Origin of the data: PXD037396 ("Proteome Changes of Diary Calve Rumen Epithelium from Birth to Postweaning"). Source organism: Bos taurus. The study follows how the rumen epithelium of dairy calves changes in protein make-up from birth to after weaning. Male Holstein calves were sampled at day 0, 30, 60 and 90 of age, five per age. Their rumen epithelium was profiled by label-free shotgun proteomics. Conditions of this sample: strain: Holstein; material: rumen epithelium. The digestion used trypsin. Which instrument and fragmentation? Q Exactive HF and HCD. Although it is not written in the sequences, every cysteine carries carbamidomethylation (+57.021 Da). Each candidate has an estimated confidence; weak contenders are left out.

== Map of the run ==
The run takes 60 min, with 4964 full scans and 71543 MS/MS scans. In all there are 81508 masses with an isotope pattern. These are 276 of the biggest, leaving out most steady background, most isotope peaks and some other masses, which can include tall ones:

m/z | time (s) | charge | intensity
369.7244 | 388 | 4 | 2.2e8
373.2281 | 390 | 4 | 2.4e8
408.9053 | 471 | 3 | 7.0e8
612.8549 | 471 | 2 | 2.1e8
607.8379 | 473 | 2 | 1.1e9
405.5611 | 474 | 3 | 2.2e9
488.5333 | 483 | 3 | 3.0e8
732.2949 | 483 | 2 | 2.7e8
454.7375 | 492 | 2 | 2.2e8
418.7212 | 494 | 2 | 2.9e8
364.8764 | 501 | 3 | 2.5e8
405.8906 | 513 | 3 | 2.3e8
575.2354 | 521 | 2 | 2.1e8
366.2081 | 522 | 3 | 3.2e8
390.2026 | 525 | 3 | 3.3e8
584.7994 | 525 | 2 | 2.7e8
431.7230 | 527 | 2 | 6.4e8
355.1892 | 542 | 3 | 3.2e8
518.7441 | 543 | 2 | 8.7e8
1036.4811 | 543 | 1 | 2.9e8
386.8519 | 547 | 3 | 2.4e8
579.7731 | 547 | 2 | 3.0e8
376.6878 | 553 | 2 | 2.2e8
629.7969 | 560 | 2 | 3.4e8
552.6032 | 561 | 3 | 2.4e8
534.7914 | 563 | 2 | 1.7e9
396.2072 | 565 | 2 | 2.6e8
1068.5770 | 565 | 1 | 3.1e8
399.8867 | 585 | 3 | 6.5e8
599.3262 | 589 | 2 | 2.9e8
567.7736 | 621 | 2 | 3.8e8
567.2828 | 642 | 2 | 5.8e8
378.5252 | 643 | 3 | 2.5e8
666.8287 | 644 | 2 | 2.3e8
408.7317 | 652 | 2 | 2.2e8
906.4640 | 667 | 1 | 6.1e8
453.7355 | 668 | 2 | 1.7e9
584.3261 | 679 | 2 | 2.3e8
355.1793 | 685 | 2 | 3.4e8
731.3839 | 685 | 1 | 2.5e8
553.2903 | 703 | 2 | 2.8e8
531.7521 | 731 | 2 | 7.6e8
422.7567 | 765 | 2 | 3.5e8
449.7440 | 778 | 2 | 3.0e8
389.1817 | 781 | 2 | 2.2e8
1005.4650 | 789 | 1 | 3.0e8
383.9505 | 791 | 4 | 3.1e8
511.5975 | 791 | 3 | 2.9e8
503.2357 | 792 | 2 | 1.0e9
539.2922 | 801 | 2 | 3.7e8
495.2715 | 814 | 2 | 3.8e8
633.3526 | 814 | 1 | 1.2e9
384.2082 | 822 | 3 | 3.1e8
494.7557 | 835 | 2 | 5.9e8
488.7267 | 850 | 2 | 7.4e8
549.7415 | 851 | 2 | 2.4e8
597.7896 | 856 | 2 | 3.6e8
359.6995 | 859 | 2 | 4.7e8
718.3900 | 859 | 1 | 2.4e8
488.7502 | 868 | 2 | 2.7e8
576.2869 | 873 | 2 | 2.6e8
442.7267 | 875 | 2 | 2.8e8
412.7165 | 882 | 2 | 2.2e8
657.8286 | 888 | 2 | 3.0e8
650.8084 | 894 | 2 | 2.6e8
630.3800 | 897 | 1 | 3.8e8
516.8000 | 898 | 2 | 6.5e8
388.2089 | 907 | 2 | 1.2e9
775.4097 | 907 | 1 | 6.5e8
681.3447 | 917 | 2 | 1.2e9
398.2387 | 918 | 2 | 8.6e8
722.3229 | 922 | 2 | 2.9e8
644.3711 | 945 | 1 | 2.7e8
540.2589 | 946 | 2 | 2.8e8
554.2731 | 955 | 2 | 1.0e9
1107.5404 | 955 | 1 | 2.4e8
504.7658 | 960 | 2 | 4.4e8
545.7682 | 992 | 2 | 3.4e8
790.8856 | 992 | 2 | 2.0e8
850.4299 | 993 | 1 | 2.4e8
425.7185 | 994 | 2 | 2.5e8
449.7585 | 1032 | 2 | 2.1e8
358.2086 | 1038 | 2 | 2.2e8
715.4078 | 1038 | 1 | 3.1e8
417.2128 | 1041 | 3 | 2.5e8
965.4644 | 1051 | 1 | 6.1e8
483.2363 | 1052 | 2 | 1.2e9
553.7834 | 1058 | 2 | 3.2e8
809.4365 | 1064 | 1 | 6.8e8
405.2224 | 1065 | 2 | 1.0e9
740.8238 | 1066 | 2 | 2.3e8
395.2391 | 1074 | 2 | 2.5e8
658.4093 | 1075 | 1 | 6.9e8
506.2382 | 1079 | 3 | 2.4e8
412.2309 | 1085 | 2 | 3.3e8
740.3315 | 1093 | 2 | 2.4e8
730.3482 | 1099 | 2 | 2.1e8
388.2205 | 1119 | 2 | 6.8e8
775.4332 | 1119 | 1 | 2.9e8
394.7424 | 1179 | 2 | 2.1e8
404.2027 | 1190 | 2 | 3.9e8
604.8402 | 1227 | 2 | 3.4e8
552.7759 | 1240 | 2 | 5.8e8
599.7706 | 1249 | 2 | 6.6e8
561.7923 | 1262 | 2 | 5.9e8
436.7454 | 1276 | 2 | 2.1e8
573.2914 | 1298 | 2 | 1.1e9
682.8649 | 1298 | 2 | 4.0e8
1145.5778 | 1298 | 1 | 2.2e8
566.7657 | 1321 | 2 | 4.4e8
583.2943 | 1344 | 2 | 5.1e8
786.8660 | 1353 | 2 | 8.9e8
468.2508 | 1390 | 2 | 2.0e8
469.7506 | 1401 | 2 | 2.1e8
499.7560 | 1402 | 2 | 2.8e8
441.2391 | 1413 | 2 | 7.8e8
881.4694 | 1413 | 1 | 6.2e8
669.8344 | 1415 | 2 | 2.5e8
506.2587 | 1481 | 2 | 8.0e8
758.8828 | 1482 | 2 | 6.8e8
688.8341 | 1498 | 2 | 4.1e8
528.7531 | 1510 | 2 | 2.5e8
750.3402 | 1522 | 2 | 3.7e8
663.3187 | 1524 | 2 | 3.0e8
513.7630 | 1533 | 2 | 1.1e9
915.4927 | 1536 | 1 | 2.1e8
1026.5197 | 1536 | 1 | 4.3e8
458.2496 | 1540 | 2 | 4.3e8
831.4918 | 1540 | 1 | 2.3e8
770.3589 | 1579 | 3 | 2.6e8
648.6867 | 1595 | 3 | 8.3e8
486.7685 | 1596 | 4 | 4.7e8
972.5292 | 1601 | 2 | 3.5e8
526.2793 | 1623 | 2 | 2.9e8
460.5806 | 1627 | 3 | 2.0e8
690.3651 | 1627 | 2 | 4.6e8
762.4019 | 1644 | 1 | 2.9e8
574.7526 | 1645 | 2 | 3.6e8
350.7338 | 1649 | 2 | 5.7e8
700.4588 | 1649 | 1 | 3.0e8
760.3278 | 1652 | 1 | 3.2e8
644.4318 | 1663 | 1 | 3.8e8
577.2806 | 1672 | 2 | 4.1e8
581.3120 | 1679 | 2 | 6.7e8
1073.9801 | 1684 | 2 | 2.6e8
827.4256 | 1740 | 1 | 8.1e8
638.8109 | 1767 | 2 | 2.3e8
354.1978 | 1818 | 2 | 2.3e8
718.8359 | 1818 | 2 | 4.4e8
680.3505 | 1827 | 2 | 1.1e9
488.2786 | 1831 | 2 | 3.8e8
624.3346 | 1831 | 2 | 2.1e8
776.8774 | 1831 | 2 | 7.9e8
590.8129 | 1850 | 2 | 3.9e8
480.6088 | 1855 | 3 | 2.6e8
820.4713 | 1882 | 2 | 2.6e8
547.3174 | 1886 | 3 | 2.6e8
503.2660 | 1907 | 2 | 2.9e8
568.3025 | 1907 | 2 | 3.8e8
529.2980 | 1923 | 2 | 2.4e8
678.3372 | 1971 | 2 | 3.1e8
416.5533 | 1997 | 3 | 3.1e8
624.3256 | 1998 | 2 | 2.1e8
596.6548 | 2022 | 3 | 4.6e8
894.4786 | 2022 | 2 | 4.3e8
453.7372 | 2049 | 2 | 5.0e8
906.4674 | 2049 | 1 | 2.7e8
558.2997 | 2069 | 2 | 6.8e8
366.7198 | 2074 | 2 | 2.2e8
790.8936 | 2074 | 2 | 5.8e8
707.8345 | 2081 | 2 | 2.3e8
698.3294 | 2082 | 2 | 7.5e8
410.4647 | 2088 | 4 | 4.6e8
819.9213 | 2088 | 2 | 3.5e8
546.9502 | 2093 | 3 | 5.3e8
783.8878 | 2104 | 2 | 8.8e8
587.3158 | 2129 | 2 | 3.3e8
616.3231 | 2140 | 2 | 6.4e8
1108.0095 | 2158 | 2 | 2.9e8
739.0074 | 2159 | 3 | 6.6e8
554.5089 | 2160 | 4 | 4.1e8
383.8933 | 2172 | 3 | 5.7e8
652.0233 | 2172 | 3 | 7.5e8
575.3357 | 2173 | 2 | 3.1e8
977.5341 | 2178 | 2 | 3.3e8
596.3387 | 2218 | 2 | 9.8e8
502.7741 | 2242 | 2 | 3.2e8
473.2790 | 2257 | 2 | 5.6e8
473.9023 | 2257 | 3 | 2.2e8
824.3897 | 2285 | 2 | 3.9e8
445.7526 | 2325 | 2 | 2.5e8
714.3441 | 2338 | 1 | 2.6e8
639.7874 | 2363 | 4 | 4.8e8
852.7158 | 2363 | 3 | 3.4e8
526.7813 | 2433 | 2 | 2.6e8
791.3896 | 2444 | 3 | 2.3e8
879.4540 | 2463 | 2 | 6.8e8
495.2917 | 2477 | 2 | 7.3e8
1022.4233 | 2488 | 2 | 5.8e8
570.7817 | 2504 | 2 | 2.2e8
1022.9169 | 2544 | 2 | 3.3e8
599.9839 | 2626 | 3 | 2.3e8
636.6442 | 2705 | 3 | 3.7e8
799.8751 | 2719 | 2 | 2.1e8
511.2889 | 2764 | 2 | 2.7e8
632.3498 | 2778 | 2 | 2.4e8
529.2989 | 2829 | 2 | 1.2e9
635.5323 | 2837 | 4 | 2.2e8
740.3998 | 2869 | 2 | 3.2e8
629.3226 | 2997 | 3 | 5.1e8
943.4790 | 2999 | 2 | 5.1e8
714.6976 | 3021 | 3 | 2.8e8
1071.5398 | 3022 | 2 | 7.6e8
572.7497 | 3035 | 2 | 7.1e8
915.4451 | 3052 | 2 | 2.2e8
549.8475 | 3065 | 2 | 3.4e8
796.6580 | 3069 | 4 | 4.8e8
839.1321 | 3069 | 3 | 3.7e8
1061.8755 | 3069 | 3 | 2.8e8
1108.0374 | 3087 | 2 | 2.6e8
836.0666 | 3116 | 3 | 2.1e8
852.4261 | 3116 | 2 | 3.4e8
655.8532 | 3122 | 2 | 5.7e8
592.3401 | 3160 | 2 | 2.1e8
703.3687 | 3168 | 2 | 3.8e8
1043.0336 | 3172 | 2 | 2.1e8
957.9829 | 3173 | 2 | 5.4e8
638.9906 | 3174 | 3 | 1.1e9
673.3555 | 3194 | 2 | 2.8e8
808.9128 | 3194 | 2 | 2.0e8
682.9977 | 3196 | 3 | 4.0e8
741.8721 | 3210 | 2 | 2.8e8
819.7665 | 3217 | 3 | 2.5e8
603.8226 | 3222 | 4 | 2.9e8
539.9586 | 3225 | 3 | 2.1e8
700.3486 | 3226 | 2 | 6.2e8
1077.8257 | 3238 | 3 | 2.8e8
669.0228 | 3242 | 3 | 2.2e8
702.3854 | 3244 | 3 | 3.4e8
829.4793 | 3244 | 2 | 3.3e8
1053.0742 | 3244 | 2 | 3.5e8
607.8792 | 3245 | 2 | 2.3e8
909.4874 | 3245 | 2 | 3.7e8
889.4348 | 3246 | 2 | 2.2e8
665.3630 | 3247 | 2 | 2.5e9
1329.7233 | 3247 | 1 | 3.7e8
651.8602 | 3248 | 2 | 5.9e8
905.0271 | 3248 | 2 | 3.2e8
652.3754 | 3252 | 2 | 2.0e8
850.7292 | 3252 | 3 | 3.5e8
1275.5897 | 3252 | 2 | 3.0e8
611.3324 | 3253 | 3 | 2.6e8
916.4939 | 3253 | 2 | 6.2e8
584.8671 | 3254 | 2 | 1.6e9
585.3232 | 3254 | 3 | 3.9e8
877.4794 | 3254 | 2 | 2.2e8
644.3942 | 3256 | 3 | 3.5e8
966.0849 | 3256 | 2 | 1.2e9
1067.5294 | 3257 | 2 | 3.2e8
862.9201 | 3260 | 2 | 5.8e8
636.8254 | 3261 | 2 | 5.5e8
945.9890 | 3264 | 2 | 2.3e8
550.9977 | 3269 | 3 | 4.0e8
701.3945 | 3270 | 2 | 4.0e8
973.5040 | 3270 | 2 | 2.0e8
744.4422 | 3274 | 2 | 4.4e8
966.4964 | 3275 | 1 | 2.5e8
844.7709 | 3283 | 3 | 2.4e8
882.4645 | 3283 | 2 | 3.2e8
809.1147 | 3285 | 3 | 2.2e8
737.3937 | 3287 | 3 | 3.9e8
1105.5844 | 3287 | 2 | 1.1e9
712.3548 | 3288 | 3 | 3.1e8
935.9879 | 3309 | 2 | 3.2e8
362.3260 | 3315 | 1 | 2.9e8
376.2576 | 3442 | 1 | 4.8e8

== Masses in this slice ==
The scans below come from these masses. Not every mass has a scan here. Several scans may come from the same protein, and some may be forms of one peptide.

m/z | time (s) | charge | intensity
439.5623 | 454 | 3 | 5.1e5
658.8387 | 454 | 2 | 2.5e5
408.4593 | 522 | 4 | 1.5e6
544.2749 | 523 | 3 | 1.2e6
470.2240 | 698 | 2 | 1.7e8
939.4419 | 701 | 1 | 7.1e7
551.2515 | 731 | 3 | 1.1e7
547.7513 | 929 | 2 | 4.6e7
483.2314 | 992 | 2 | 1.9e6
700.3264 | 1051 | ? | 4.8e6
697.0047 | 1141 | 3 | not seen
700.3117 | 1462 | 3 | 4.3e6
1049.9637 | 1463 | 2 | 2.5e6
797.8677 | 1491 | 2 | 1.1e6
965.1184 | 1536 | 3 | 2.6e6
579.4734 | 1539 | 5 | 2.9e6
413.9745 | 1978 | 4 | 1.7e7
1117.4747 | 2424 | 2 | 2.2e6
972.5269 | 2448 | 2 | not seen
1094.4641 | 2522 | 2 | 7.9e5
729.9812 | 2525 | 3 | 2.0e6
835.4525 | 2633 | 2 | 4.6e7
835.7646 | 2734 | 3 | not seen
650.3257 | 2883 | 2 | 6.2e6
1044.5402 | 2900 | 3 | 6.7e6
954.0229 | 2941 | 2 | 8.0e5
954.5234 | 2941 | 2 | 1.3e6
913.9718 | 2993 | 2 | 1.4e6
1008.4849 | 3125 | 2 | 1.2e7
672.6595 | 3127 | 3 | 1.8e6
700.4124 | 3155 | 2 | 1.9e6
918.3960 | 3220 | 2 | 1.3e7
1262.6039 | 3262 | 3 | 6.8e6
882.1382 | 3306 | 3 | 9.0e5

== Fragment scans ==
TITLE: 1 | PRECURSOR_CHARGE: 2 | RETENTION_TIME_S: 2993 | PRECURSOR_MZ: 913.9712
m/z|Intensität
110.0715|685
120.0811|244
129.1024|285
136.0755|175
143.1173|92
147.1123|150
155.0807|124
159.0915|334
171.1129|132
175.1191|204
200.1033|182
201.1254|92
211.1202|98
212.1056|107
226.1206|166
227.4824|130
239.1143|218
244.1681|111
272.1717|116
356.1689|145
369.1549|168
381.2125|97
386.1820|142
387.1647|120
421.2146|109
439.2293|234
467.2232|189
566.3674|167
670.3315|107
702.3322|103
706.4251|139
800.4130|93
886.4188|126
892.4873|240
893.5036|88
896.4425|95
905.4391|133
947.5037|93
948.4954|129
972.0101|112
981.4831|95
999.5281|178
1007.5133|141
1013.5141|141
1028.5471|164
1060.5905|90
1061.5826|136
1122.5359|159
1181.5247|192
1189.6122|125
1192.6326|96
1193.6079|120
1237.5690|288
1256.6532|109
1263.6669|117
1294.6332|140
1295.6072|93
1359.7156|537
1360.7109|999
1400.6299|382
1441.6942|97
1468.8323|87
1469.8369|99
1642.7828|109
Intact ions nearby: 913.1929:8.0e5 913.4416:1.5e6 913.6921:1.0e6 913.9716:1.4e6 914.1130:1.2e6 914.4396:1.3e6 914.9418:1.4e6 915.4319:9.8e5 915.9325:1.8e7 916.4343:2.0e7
Rank 1: LDTHPAMITVLEMGAAR with an M+1 precursor
Match probability: 75%
Protein: Heat shock protein 75 kDa, mitochondrial (TRAP1, Q2TBI4), if the peptide is right
What each peak is: H immonium (110.0715), y1 (175.1191), a2 (201.1254), a4 (439.2293), b4 (467.2232), y9 (947.5037), y10 (1060.5905), b11 (1192.6326), y13 (1359.7156), y13 iso1 (1360.7109)

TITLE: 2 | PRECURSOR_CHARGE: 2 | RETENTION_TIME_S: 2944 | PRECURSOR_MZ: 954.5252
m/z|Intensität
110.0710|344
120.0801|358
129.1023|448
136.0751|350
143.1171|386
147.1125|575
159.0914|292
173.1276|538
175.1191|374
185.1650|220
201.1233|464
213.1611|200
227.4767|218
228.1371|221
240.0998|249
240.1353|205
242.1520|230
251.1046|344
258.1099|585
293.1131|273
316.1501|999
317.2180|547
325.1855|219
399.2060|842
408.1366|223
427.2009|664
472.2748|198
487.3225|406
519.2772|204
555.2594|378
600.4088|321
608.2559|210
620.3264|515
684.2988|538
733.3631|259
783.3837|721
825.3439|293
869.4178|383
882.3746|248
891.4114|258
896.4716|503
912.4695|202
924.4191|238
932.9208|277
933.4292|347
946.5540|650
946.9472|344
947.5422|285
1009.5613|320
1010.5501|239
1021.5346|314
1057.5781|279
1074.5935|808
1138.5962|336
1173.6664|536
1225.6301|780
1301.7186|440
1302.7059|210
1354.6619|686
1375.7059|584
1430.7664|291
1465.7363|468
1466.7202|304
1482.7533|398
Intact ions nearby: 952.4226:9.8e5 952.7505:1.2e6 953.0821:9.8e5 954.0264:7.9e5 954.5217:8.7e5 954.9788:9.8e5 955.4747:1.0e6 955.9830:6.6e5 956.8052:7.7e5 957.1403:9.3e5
Rank 1: no peptide assigned

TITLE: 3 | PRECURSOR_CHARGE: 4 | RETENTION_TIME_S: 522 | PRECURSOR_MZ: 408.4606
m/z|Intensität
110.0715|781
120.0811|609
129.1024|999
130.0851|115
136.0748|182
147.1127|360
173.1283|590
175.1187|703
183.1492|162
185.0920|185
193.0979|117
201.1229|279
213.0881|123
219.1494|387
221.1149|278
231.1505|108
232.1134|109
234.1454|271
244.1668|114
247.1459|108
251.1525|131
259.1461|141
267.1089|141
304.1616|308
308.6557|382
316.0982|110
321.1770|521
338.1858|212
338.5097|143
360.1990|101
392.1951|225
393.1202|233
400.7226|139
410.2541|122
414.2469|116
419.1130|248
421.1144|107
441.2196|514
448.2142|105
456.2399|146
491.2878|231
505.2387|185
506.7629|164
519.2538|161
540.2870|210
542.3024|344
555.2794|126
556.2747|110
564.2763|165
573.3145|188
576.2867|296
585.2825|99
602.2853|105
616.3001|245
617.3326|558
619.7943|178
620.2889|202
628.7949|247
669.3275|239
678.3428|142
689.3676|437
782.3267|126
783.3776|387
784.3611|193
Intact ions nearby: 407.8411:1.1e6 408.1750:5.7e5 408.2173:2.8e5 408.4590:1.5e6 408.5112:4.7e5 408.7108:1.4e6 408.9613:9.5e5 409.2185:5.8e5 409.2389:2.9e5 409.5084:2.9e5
Rank 1: KFVEDTKNEVHER
Match probability: 99%
Protein: Carbonyl reductase (NADPH) (CBR3, Q0VC97)
What each peak is: H immonium (110.0715), F immonium (120.0811), y1 (175.1187), y3^2 (221.1149), b2-NH3 (259.1461), y2 (304.1616), y6^2 (392.1951), y3 (441.2196), y7^2 (456.2399), y8^2 (506.7629), y4 (540.2870), y9-H2O^2 (555.2794), y9^2 (564.2763), b5-NH3 (602.2853), y10-H2O^2 (619.7943), y10-NH3^2 (620.2889), y10^2 (628.7949), y5 (669.3275), y11^2 (678.3428), y6 (783.3776)

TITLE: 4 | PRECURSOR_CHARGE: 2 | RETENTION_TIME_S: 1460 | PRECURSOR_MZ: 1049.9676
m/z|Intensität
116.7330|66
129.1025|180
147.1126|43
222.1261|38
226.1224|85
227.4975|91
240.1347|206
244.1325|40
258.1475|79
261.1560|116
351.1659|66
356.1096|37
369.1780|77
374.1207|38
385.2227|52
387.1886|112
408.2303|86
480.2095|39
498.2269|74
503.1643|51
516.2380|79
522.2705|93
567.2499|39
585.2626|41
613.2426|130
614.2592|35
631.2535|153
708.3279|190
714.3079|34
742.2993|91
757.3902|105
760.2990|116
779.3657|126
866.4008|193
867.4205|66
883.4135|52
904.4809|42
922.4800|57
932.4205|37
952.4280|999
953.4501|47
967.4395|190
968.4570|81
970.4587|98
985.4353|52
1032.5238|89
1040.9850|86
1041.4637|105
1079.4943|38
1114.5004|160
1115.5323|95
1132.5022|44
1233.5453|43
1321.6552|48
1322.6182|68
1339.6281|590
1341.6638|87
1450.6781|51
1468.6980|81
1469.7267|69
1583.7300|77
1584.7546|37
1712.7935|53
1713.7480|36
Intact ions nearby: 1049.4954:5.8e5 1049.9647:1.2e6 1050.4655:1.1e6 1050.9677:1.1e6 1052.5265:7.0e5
Rank 1: EKEEDEPQFTSAGENFNK
Match probability: 99%
Protein: Cytosol aminopeptidase (LAP3, P00727)
What each peak is: y1-H2O (129.1025), y1 (147.1126), b2-H2O (240.1347), y2-NH3 (244.1325), b2 (258.1475), y2 (261.1560), EED-H2O internal (356.1096), b3-H2O (369.1780), EED internal (374.1207), b3 (387.1886), y3 (408.2303), b4-H2O (498.2269), EEDE internal (503.1643), b4 (516.2380), y4 (522.2705), b5-H2O (613.2426), b5 (631.2535), y6 (708.3279), b6-H2O (742.2993), b6 (760.2990), y7 (779.3657), y8 (866.4008), y9 (967.4395), y17^2 (985.4353), parent-NH3^2 (1041.4637), y10 (1114.5004), b10 (1233.5453), y12-NH3 (1322.6182), y12 (1339.6281), y13-H2O (1450.6781), y13 (1468.6980)

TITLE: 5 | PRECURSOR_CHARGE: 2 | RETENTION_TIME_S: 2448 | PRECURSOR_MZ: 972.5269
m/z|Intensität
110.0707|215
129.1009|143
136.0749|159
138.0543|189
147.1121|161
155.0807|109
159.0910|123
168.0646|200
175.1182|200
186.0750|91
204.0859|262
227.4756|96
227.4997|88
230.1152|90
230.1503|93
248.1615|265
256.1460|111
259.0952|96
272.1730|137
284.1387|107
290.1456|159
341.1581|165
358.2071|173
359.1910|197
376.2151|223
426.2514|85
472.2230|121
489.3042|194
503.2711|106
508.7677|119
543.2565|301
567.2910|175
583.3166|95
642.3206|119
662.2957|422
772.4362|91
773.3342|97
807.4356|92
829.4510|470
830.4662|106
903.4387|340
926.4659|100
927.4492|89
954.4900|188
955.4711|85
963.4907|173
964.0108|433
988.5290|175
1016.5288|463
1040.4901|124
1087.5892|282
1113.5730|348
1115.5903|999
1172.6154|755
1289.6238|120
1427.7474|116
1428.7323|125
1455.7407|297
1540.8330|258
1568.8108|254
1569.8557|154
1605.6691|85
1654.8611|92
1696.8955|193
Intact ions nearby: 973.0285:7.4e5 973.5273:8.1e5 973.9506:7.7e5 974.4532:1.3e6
Rank 1: RQFASQANIVGPWIQTK
Match probability: 99%
Protein: Alpha-actinin-4 (ACTN4, A5D7D1)
What each peak is: y1-H2O (129.1009), y1 (147.1121), GP internal (155.0807), W immonium (159.0910), QT internal (230.1152), y2-H2O (230.1503), y2 (248.1615), PW-CO internal (256.1460), PW internal (284.1387), GPW internal (341.1581), y3-H2O (358.2071), y3-NH3 (359.1910), y3 (376.2151), y4 (489.3042), b4 (503.2711), b9^2 (508.7677), y6 (772.4362), y7 (829.4510), b8 (903.4387), parent-NH3^2 (964.0108), a9 (988.5290), b9 (1016.5288), b10 (1115.5903), b11 (1172.6154), a13 (1427.7474), b13 (1455.7407), a14 (1540.8330), b14 (1568.8108), b15 (1696.8955)

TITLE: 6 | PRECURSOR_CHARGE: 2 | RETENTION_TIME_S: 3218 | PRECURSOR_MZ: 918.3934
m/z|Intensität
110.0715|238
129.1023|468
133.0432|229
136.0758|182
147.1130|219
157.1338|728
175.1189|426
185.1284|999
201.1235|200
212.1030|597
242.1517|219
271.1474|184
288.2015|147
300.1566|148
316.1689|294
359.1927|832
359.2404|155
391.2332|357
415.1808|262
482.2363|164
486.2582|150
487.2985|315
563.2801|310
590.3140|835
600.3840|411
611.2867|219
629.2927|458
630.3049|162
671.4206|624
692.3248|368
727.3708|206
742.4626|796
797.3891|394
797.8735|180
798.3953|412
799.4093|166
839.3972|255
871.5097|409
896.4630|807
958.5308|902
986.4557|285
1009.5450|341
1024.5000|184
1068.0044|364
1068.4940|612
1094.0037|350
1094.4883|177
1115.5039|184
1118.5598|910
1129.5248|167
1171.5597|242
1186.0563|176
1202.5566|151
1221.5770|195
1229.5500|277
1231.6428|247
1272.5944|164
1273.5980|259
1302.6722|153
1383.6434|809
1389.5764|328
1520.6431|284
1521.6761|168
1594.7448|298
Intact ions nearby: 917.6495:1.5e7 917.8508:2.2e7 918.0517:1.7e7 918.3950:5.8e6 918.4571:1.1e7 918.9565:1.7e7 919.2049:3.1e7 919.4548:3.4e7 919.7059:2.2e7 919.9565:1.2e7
Rank 1: IAMMCNEFFEGFPDK
Match probability: 99%
Protein: Protein S100-A4 (S100A4, P35466)
What each peak is: y1-H2O (129.1023), C(cam) immonium (133.0432), y1 (147.1130), a2 (157.1338), b2 (185.1284), b3 (316.1689), y3 (359.1927), y5 (563.2801), y6 (692.3248), y7 (839.3972), y8 (986.4557), y9 (1115.5039), y10 (1229.5500), y11 (1389.5764)

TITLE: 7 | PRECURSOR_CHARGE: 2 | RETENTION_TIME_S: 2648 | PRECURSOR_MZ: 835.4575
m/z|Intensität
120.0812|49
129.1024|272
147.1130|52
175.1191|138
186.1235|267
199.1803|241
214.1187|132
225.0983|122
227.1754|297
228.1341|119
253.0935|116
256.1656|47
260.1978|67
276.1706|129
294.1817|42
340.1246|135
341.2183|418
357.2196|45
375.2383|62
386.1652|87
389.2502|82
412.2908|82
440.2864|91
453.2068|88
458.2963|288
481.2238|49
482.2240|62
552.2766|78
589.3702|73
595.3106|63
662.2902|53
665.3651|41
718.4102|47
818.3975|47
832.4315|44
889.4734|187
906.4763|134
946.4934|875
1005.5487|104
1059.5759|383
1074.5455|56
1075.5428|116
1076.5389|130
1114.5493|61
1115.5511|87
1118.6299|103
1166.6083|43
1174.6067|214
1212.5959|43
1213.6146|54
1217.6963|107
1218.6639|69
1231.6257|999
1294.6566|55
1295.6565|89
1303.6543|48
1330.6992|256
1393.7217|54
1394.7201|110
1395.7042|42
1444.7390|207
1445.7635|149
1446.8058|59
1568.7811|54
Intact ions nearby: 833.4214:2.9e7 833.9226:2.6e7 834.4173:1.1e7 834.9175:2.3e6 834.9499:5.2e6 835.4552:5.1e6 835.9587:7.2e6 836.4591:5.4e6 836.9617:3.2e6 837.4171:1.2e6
Rank 1: SHDIVLVAFGALGSQR
Match probability: 50%
Next best: SHDIVLVAYGALGAQR 35%
Protein: NADP-dependent oxidoreductase domain-containing protein (LOC538060, A0ABI0NIP5), if the peptide is right
What each peak is (best match): F immonium (120.0812), y1 (175.1191), b2 (225.0983), b3 (340.1246), b4 (453.2068), b5 (552.2766), b6 (665.3651), y9 (906.4763), y10 (1005.5487), y11 (1118.6299), y12 (1217.6963)

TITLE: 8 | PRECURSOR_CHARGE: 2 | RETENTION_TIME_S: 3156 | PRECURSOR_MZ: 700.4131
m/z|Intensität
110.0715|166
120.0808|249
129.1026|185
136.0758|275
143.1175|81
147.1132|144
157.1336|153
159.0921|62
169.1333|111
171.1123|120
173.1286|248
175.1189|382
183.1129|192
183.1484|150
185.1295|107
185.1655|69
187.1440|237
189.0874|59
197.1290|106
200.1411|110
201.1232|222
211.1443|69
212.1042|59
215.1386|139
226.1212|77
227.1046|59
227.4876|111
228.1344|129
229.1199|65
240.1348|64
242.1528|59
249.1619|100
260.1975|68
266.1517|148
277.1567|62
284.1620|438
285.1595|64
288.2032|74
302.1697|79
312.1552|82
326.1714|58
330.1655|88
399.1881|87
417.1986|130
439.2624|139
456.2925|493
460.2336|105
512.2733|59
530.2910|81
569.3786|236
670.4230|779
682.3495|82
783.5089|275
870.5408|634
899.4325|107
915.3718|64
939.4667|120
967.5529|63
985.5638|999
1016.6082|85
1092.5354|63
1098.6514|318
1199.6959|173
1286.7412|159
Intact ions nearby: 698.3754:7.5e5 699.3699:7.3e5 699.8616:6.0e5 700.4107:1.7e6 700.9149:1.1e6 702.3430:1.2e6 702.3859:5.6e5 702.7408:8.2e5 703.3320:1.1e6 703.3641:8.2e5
Rank 1: ISTITLVPEQ(+0.98)IGK
Match probability: 50%
Protein: Target of myb1 like 1 membrane trafficking protein (TOM1L1, F1MY58), if the peptide is right
What each peak is: y1-H2O (129.1026), y1 (147.1132), a2 (173.1286), b2-H2O (183.1129), b2 (201.1232), b3-H2O (284.1620), b3 (302.1697), VPE internal (326.1714), y9-H2O (967.5529), y9 (985.5638), y10 (1098.6514), y11 (1199.6959), y12 (1286.7412)

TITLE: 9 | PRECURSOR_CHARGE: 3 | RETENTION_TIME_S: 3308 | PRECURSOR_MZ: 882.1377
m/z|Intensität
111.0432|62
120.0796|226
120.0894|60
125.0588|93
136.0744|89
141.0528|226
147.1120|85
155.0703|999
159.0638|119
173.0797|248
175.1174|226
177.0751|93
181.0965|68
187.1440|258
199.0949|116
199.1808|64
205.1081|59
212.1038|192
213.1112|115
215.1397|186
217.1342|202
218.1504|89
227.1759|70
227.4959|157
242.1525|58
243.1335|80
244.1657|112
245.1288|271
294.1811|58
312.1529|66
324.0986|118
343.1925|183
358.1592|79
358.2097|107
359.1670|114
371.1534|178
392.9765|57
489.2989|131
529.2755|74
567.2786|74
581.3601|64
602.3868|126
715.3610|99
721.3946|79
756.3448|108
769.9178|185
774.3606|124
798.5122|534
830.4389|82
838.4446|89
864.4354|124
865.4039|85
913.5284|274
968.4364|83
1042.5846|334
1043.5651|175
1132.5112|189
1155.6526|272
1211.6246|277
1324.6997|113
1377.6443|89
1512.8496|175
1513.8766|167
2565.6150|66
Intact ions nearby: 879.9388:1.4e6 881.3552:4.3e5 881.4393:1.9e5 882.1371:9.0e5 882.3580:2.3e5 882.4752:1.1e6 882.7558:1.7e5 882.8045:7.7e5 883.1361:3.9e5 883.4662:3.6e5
Rank 1: TLQWMNPNFPFLLEDPVLSAIAK
Match probability: 99%
Protein: NADP-dependent oxidoreductase domain-containing protein (LOC527068, A0AAA9SSS7)
What each peak is: F immonium (120.0796), y1 (147.1120), a2 (187.1440), b2 (215.1397), y2 (218.1504), DPV internal (312.1529), b3 (343.1925), LED internal (358.1592), PFL internal (358.2097), PNF internal (359.1670), y5 (489.2989), b4 (529.2755), PVLSAI internal (581.3601), y6 (602.3868), PFLLED internal (715.3610), b6-H2O (756.3448), b6 (774.3606), y8 (798.5122), y9 (913.5284), b8-NH3 (968.4364), y10 (1042.5846), b9 (1132.5112), y11 (1155.6526), y14 (1512.8496)

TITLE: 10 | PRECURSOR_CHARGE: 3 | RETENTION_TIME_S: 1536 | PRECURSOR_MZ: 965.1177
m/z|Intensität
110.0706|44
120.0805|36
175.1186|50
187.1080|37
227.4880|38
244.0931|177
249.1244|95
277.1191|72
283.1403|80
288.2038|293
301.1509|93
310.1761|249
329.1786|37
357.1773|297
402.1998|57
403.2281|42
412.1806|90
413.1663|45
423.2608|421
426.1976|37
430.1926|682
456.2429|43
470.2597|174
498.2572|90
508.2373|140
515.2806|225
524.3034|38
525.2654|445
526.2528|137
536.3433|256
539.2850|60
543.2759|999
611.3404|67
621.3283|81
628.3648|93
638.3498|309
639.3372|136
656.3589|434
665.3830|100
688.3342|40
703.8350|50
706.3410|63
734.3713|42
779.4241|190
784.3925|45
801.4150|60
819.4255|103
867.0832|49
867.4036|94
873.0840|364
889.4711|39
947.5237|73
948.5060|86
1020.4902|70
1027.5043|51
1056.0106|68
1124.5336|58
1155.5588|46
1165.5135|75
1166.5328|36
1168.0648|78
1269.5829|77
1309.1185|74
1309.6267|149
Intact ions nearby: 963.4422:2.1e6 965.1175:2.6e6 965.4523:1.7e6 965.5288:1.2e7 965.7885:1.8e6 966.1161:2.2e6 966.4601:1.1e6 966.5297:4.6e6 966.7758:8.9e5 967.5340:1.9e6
Rank 1: FEPGQSHAGVVQYSHNQMQEHVDLR
Match probability: 90%
Protein: Collagen alpha-1(VI) chain (COL6A1, E1BI98)
What each peak is: H immonium (110.0706), F immonium (120.0805), y1 (175.1186), a2 (249.1244), b2 (277.1191), y2 (288.2038), y3 (403.2281), y11^2 (703.8350), y23^3 (873.0840), y17^2 (1020.4902), y8 (1027.5043), y18^2 (1056.0106), y19^2 (1124.5336), y9 (1155.5588), y20^2 (1168.0648), y23^2 (1309.1185), y23^2 iso1 (1309.6267)

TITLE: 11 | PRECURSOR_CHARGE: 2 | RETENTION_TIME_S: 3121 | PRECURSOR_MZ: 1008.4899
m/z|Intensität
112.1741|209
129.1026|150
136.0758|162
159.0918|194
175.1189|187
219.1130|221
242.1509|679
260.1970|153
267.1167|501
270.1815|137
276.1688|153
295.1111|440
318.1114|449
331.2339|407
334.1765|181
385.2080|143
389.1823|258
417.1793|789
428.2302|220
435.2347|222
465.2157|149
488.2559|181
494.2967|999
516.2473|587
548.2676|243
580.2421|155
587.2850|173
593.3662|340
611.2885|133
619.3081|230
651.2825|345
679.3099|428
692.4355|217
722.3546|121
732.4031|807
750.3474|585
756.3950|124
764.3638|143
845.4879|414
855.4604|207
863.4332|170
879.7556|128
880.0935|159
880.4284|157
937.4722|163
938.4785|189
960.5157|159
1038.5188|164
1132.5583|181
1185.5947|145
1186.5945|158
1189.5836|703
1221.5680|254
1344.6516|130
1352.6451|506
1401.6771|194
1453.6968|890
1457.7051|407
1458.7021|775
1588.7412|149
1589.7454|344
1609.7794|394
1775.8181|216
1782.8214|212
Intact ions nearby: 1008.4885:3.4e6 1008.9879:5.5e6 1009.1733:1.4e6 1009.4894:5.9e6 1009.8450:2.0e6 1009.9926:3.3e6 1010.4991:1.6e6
Rank 1: LQWMGGGTFTGEALQYTR
Match probability: 90%
Protein: Collagen alpha-1(VI) chain (COL6A1, E1BI98)
What each peak is: Y immonium (136.0758), W immonium (159.0918), y1 (175.1189), b2 (242.1509), y2 (276.1688), b3 (428.2302), y7-NH3 (863.4332), y8 (937.4722), y8 iso1 (938.4785), y9 (1038.5188), y10 (1185.5947), y10 iso1 (1186.5945), y14 (1457.7051), y15 (1588.7412)

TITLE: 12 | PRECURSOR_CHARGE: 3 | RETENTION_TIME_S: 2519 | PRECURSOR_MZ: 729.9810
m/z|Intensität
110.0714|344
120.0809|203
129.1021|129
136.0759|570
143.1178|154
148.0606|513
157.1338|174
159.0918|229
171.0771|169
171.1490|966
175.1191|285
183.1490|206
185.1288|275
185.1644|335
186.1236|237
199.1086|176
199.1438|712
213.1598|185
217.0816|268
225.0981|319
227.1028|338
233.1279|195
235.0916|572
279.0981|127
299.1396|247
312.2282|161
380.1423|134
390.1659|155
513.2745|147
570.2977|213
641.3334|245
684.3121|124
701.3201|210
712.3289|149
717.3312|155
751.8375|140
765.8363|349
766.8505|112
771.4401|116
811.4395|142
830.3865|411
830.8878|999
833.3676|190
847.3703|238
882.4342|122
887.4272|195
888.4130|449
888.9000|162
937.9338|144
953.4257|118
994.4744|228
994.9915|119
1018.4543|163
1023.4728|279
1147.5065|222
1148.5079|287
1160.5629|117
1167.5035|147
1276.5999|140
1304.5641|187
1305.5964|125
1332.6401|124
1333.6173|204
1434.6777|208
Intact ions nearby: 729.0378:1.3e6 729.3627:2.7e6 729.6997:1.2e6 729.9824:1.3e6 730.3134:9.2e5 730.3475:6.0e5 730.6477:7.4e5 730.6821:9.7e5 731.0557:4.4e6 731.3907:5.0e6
Rank 1: YYDFQHVVDHPEYPYSE
Match probability: 98%
Protein: NADP-dependent oxidoreductase domain-containing protein (LOC527068, A0AAA9SSS7)
What each peak is: H immonium (110.0714), F immonium (120.0809), Y immonium (136.0759), y1 (148.0606), y2-H2O (217.0816), y2 (235.0916), a2 (299.1396), y3-H2O (380.1423), PEY internal (390.1659), b11^2 (701.3201), b12^2 (765.8363), b13^2 (847.3703), b7 (953.4257), b9 (1167.5035), b10 (1304.5641)

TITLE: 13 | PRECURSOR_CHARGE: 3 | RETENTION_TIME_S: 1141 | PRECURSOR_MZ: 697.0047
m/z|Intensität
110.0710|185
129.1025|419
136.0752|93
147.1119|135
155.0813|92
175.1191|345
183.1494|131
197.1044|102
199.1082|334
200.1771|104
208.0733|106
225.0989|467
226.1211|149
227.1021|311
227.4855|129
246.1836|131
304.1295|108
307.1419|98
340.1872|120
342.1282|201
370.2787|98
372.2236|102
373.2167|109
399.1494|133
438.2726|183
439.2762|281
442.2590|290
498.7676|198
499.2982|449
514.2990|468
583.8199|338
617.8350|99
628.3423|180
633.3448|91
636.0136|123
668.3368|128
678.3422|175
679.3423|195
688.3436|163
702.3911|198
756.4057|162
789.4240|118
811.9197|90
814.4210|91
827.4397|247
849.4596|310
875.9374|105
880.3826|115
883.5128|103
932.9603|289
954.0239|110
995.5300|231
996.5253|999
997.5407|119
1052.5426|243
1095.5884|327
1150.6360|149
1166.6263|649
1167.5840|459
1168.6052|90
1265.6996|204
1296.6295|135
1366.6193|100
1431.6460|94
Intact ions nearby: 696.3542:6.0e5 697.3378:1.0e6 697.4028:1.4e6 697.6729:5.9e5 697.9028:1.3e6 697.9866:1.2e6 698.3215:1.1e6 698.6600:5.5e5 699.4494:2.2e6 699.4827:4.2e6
Rank 1: SHNQMQEHVDLRDPNIR
Match probability: 90%
Protein: Collagen alpha-1(VI) chain (COL6A1, E1BI98)
What each peak is: H immonium (110.0710), y1 (175.1191), a2 (197.1044), b2 (225.0989), y7^2 (442.2590), y4 (499.2982), y10^2 (617.8350), y14^2 (875.9374), y7 (883.5128), y15^2 (932.9603)

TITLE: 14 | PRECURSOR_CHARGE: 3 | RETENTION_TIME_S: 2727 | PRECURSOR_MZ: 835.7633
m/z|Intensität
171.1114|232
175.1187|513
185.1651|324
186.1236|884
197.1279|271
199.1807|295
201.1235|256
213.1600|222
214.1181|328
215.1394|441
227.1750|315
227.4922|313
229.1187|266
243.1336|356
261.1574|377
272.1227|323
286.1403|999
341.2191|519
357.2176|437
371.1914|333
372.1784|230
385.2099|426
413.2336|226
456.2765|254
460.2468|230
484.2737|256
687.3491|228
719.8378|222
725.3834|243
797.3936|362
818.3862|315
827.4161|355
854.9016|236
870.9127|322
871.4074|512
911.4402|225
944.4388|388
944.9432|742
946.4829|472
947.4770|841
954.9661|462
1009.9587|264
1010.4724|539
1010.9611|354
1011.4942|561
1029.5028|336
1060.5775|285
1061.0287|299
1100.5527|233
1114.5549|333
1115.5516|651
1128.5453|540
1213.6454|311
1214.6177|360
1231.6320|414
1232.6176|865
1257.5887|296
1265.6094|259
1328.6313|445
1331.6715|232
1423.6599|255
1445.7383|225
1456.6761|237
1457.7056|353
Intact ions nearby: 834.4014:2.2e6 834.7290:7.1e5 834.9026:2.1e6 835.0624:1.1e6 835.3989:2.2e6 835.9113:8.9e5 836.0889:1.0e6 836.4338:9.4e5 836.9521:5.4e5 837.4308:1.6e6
Rank 1: IGDVVLSIDGISAHGMTHLEAQNK
Match probability: 99%
Protein: PDZ and LIM domain 5 (PDLIM5, A0A3Q1N6S6)
What each peak is: b2 (171.1114), y2 (261.1574), GDV internal (272.1227), b3 (286.1403), GDVV internal (371.1914), y3-NH3 (372.1784), b4 (385.2099), a5 (456.2765), y4 (460.2468), b5 (484.2737), y15^2 (797.3936), y16^2 (854.9016), y17^2 (911.4402), y18^2 (954.9661), y19^2 (1011.4942), y20^2 (1061.0287), b22-NH3^2 (1114.5549), y10 (1128.5453), y11 (1265.6094), y13 (1423.6599)

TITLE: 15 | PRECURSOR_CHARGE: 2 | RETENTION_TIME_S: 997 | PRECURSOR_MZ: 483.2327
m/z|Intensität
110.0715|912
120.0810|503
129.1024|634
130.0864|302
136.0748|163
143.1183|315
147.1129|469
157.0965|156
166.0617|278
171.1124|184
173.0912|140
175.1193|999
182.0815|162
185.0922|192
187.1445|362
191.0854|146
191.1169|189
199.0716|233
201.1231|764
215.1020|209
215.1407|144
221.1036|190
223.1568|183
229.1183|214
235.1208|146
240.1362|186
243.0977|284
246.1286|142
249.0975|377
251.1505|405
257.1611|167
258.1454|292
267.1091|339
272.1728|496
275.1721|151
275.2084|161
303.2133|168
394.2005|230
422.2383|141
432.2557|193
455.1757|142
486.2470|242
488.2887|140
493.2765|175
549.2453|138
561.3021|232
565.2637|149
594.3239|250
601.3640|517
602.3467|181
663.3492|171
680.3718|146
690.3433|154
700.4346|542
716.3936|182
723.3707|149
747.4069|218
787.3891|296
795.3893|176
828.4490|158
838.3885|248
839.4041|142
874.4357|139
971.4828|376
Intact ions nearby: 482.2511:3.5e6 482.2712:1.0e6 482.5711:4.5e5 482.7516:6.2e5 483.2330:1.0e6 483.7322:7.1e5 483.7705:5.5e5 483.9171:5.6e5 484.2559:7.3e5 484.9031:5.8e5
Rank 1: (+26.02)-TDETAFQK
Match probability: 85%
Protein: Protein S100-A4 (S100A4, P35466)
What each peak is: F immonium (120.0810), y1-H2O (129.1024), y1-NH3 (130.0864), y1 (147.1129), a2 (215.1020), b2 (243.0977), y2-H2O (257.1611), y2-NH3 (258.1454), y2 (275.1721), y3 (422.2383), b4-H2O (455.1757), y4 (493.2765), y5 (594.3239), y6 (723.3707), y7 (838.3885)

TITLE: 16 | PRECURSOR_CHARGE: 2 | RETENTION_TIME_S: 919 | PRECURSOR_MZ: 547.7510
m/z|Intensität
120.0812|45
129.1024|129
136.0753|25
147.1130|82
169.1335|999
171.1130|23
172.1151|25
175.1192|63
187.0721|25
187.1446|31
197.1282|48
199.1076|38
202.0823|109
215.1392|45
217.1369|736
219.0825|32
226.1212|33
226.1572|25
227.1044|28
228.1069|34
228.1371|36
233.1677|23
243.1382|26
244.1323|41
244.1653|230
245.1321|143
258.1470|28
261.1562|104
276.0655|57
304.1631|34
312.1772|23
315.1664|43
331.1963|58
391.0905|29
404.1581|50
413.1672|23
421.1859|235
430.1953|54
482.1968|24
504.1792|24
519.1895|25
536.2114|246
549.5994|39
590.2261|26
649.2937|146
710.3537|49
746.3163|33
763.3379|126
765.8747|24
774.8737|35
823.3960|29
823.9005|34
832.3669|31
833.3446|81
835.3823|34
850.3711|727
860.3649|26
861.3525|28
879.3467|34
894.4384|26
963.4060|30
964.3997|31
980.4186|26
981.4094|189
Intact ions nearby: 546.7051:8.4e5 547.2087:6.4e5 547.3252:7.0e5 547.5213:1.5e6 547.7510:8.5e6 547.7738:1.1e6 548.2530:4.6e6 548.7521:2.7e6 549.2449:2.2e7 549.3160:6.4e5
Rank 1: LMSNLDCNK
Match probability: 99%
Protein: Protein S100-A4 (S100A4, P35466)
What each peak is: y1-H2O (129.1024), y1 (147.1130), SN internal (202.0823), a2 (217.1369), y2-NH3 (244.1323), b2 (245.1321), y2 (261.1562), DC internal (276.0655), a3 (304.1631), SNL internal (315.1664), y3-NH3 (404.1581), y3 (421.1859), SNLD internal (430.1953), y8-H2O^2 (482.1968), y4-NH3 (519.1895), y4 (536.2114), y5 (649.2937), y6-NH3 (746.3163), y6 (763.3379), y7-H2O (832.3669), y7-NH3 (833.3446), y7 (850.3711), y8-H2O (963.4060), y8 (981.4094)

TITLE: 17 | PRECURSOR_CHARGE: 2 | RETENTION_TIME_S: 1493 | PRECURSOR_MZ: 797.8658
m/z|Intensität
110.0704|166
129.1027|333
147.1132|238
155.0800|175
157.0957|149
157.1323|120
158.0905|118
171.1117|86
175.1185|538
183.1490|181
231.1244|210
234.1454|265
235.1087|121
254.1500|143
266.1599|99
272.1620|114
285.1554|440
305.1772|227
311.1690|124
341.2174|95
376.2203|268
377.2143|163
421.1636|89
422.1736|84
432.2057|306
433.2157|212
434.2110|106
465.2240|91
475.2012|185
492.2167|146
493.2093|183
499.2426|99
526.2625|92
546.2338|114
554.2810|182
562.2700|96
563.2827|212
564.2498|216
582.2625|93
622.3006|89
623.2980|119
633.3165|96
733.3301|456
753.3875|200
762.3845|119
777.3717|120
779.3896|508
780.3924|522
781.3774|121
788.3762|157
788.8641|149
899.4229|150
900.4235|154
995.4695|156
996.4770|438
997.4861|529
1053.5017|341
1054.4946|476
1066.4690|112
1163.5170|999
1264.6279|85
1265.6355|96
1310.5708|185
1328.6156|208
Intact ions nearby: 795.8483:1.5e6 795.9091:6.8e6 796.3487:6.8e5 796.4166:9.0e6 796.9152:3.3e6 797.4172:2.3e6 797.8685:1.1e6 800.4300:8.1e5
Rank 1: GVQFPSSDAETETAR
Match probability: 90%
Protein: Target of myb1 like 1 membrane trafficking protein (TOM1L1, F1MY58)
What each peak is: a2 (129.1027), b2 (157.0957), y1-NH3 (158.0905), y1 (175.1185), b3 (285.1554), y11^2 (582.2625), y7 (777.3717), parent-H2O^2 (788.8641), y10 (1066.4690), y11 (1163.5170), y12 (1310.5708)

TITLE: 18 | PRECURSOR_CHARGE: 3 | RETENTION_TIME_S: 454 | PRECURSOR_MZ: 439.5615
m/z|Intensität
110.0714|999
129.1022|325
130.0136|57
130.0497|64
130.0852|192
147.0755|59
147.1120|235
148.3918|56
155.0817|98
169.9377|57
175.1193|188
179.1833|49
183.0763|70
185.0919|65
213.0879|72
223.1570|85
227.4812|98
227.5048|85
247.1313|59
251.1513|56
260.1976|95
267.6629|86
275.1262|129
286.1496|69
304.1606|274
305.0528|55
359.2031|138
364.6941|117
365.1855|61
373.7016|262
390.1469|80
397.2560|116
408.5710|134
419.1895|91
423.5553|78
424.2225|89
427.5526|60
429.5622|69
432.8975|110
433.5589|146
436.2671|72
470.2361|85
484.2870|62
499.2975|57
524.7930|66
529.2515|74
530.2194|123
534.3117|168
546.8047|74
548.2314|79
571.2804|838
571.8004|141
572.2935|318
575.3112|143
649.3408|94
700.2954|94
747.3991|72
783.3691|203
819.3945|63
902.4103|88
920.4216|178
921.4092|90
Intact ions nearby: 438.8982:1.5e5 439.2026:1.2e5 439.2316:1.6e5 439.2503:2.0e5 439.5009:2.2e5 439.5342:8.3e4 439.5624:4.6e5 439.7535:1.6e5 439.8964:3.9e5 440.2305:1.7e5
Rank 1: TTRPDPDHHLK
Match probability: 99%
Protein: Glycogen debranching enzyme (AGL, A0AAA9SJD1)
What each peak is: H immonium (110.0714), y1-H2O (129.1022), y1-NH3 (130.0852), y1 (147.1120), b2-H2O (185.0919), PD internal (213.0879), HL-CO internal (223.1570), HH-CO internal (247.1313), HL internal (251.1513), y2 (260.1976), y4^2 (267.6629), HH internal (275.1262), b5^2 (286.1496), b3 (359.2031), y6-H2O^2 (364.6941), y6-NH3^2 (365.1855), y6^2 (373.7016), y3 (397.2560), parent-H2O^3 (433.5589), TRPD internal (470.2361), b9^2 (529.2515), y4 (534.3117), b5 (571.2804), y5 (649.3408), b7 (783.3691), b8-H2O (902.4103), b8 (920.4216)

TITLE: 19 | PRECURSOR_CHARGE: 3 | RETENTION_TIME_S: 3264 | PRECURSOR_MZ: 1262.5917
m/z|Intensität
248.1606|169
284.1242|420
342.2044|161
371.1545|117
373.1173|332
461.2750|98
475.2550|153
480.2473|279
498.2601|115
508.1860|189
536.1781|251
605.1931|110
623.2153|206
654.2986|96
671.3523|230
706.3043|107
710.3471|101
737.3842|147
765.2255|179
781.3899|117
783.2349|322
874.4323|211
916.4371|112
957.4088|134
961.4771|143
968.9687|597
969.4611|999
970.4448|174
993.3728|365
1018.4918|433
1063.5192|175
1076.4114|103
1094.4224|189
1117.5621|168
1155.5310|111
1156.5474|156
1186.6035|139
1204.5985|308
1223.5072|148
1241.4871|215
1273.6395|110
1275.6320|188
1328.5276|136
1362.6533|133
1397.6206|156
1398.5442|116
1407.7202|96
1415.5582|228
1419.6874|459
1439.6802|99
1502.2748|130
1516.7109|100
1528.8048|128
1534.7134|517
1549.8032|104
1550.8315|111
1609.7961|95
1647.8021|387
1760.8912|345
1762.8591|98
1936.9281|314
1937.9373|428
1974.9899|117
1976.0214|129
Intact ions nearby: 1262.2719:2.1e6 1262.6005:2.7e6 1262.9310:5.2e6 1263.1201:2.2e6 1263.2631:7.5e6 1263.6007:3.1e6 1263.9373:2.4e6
Rank 1: CPDYSCPITFSSPADITILLDGSASVGSHNFDITK
Match probability: 98%
Protein: Collagen alpha-1(VI) chain (COL6A1, E1BI98)
What each peak is: y2 (248.1606), PAD internal (284.1242), LLD internal (342.2044), SPAD internal (371.1545), b3 (373.1173), a4 (508.1860), b4 (536.1781), b5-H2O (605.1931), b5 (623.2153), y14^2 (710.3471), y6 (737.3842), b6-H2O (765.2255), b6 (783.2349), y7 (874.4323), y8 (961.4771), b8 (993.3728), y9 (1018.4918), b9-H2O (1076.4114), b9 (1094.4224), y10 (1117.5621), y11-H2O (1186.6035), y11 (1204.5985), b10-H2O (1223.5072), b10 (1241.4871), y12 (1275.6320), b11 (1328.5276), y13 (1362.6533), b12 (1415.5582), y14 (1419.6874), y29^2 (1502.2748), y15-H2O (1516.7109), y15 (1534.7134), y16 (1647.8021), y17 (1760.8912), y19 (1974.9899)

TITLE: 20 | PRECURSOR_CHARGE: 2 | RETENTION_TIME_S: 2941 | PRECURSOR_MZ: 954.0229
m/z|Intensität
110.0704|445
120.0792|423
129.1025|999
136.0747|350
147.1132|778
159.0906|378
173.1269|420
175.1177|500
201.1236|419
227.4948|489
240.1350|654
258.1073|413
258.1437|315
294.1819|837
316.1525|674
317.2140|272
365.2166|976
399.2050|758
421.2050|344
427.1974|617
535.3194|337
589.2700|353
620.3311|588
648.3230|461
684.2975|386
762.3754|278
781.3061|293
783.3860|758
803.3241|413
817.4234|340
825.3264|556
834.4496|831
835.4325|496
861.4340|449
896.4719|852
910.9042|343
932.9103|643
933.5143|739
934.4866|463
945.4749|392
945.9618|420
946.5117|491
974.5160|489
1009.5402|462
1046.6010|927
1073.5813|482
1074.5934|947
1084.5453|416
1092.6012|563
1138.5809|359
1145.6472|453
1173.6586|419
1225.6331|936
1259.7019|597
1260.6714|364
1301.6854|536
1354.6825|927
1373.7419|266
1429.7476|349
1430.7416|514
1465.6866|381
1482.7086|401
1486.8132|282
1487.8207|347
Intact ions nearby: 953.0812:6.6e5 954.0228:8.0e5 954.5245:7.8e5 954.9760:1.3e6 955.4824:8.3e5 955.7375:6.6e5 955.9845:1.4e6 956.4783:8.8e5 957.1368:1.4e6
Rank 1: KEYGGLNVLVNNAGIAFK
Match probability: 99%
Protein: Carbonyl reductase (NADPH) (CBR3, Q0VC97)
What each peak is: F immonium (120.0792), y1-H2O (129.1025), Y immonium (136.0747), y1 (147.1132), b2-H2O (240.1350), b2 (258.1437), y2 (294.1819), y3 (365.2166), b3 (421.2050), y5 (535.3194), b6 (648.3230), b7 (762.3754), y8-NH3 (817.4234), y8 (834.4496), b8 (861.4340), y9 (933.5143), b9 (974.5160), y10 (1046.6010), b10 (1073.5813), y11 (1145.6472), y12 (1259.7019), b12 (1301.6854), b14 (1429.7476), b14 iso1 (1430.7416), y15 (1486.8132), y15 iso1 (1487.8207)

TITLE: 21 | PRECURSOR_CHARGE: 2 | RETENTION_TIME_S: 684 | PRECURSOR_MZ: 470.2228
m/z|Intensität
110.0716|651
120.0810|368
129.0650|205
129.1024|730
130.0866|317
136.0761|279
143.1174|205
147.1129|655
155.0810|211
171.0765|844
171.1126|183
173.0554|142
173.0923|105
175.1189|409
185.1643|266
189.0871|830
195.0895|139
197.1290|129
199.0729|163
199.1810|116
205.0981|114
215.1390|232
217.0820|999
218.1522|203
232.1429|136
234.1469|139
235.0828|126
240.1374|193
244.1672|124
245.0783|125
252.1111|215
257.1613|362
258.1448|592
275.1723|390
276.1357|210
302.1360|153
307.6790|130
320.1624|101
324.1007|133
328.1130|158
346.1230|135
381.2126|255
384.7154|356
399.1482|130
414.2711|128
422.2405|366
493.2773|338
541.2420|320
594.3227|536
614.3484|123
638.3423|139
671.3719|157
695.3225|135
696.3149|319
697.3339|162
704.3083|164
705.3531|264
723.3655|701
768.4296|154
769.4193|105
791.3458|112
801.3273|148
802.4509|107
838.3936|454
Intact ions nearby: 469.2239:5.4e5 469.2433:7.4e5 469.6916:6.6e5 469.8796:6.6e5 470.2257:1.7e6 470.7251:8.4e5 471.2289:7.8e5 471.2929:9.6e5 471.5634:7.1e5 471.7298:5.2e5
Relative to scan 15, this peptide measures about 26.02 Da lighter. Shared peaks include that scan's y1, y2, y3, y4, y5, y6 and y7. Shifted by that mass: that scan's b2 to 217.0820.
Rank 1: TDETAFQK
Match probability: 99%
Protein: Protein S100-A4 (S100A4, P35466)
What each peak is: F immonium (120.0810), y1-H2O (129.1024), y1-NH3 (130.0866), y1 (147.1129), TA-H2O internal (155.0810), TA internal (173.0923), a2 (189.0871), b2-H2O (199.0729), b2 (217.0820), DE internal (245.0783), y2-H2O (257.1613), y2-NH3 (258.1448), y2 (275.1723), FQ internal (276.1357), ETA internal (302.1360), TAF internal (320.1624), b3-H2O (328.1130), b3 (346.1230), y3 (422.2405), y4 (493.2773), y5 (594.3227), y6-H2O (705.3531), y6 (723.3655), y7 (838.3936)

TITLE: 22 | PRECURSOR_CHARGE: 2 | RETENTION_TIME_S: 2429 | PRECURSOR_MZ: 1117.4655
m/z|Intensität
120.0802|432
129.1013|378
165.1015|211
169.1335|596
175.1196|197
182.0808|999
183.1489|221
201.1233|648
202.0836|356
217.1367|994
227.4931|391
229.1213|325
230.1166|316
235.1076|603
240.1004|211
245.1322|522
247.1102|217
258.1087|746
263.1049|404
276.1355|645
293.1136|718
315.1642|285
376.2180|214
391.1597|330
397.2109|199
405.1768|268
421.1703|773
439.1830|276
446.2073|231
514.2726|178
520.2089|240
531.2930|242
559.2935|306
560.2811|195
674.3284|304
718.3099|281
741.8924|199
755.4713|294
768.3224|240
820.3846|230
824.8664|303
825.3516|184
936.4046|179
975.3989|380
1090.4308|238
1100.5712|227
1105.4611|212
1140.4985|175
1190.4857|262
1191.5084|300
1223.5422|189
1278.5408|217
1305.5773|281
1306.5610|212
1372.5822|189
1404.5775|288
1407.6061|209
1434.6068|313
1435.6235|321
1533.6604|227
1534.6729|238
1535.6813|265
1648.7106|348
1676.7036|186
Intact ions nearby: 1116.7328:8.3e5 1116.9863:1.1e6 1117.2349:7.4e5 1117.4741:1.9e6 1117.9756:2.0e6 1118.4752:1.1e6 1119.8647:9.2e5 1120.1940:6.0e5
Rank 1: LMSNLDCNKDNEVDFQEY
Match probability: 99%
Protein: Protein S100-A4 (S100A4, P35466)
What each peak is: F immonium (120.0802), y1 (182.0808), a2 (217.1367), b2 (245.1322), y2-H2O (293.1136), DFQ internal (391.1597), FQE internal (405.1768), y3-H2O (421.1703), y3 (439.1830), b4 (446.2073), DFQE internal (520.2089), b5 (559.2935), b6 (674.3284), b14^2 (824.8664), b10 (1191.5084), b11 (1305.5773), b12 (1434.6068), b13 (1533.6604), b13 iso1 (1534.6729), b13 iso2 (1535.6813), b14 (1648.7106)

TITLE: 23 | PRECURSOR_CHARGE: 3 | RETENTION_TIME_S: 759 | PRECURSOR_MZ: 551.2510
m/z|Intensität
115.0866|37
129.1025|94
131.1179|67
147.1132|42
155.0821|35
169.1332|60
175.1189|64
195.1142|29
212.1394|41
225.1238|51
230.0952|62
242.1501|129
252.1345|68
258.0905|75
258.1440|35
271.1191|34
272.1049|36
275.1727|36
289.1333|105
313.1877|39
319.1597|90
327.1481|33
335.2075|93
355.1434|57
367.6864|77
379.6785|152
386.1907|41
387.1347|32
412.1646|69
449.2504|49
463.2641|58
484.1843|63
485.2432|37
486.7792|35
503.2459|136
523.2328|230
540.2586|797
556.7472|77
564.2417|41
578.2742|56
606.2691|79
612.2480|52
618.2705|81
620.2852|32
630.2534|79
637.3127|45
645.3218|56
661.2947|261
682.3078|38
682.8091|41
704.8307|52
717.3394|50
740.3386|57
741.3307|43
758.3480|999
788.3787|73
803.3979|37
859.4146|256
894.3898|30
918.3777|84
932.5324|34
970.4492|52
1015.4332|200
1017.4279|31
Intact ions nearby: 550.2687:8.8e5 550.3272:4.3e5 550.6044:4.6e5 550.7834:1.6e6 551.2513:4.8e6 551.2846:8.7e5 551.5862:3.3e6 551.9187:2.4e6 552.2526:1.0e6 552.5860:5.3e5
Rank 1: GPRGDPGEAGPQ(+0.98)GDQGR
Match probability: 25%
Next best: GPRGDPGEAGPQGDQ(+0.98)GR 15%
Protein: Collagen alpha-1(VI) chain (COL6A1, E1BI98), if the peptide is right
What each peak is (best match): b2 (155.0821), y1 (175.1189), b7^2 (319.1597), y7^2 (379.6785), b7-NH3 (620.2852), b7 (637.3127), y6 (661.2947), y7-H2O (740.3386), y7-NH3 (741.3307), y7 (758.3480), y10 (1015.4332)

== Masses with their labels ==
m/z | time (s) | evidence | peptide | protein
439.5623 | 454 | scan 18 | TTRPDPDHHLK | AGL
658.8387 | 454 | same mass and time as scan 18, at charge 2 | TTRPDPDHHLK | AGL
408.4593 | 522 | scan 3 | KFVEDTKNEVHER | CBR3
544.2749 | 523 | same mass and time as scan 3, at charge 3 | KFVEDTKNEVHER | CBR3
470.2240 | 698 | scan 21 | TDETAFQK | S100A4
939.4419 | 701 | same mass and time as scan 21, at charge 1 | TDETAFQK | S100A4
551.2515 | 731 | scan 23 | GPRGDPGEAGPQ(+0.98)GDQGR (only a guess) | COL6A1, if the peptide is right
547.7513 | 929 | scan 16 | LMSNLDCNK | S100A4
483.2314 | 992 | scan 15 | (+26.02)-TDETAFQK | S100A4
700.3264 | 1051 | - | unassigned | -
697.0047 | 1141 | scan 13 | SHNQMQEHVDLRDPNIR | COL6A1
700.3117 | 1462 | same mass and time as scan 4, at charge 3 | EKEEDEPQFTSAGENFNK | LAP3
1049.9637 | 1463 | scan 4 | EKEEDEPQFTSAGENFNK | LAP3
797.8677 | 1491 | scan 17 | GVQFPSSDAETETAR | TOM1L1
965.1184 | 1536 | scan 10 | FEPGQSHAGVVQYSHNQMQEHVDLR | COL6A1
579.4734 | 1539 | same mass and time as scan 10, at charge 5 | FEPGQSHAGVVQYSHNQMQEHVDLR | COL6A1
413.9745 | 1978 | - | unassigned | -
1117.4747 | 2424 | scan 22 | LMSNLDCNKDNEVDFQEY | S100A4
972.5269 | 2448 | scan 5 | RQFASQANIVGPWIQTK | ACTN4
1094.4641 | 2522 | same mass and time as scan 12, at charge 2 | YYDFQHVVDHPEYPYSE | NADP-dependent oxidoreductase domain-containing protein (A0AAA9SSS7)
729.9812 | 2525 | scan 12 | YYDFQHVVDHPEYPYSE | NADP-dependent oxidoreductase domain-containing protein (A0AAA9SSS7)
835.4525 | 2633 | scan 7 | SHDIVLVAFGALGSQR (uncertain) | NADP-dependent oxidoreductase domain-containing protein (A0ABI0NIP5), if the peptide is right
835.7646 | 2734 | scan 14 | IGDVVLSIDGISAHGMTHLEAQNK | PDLIM5
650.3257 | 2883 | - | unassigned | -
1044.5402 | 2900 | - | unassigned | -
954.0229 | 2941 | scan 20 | KEYGGLNVLVNNAGIAFK | CBR3
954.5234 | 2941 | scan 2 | unassigned | -
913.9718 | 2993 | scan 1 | LDTHPAMITVLEMGAAR with an M+1 precursor (uncertain) | TRAP1, if the peptide is right
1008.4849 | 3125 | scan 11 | LQWMGGGTFTGEALQYTR | COL6A1
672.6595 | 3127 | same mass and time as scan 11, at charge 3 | LQWMGGGTFTGEALQYTR | COL6A1
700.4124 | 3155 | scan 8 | ISTITLVPEQ(+0.98)IGK (only a guess) | TOM1L1, if the peptide is right
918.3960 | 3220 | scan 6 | IAMMCNEFFEGFPDK | S100A4
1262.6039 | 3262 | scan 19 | CPDYSCPITFSSPADITILLDGSASVGSHNFDITK | COL6A1
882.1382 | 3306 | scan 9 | TLQWMNPNFPFLLEDPVLSAIAK | NADP-dependent oxidoreductase domain-containing protein (A0AAA9SSS7)

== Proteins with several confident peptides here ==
- Scans 3 and 20: 2 peptides of Carbonyl reductase (NADPH) (CBR3, Q0VC97). These scans cover residues 79-96 and 174-186 of its 277 residues.
- Scans 6, 15, 16, 21 and 22: 4 peptides of Protein S100-A4 (S100A4, P35466). These scans cover residues 50-75 and 82-96 of its 101 residues.
- Scans 9 and 12: 2 peptides of NADP-dependent oxidoreductase domain-containing protein (LOC527068, A0AAA9SSS7). These scans cover residues 224-246 and 305-321 of its 323 residues.
- Scans 10, 11, 13 and 19: 4 peptides of Collagen alpha-1(VI) chain (COL6A1, E1BI98). These scans cover residues 653-682, 694-711 and 814-848 of its 1027 residues. Scan 23 may belong here too.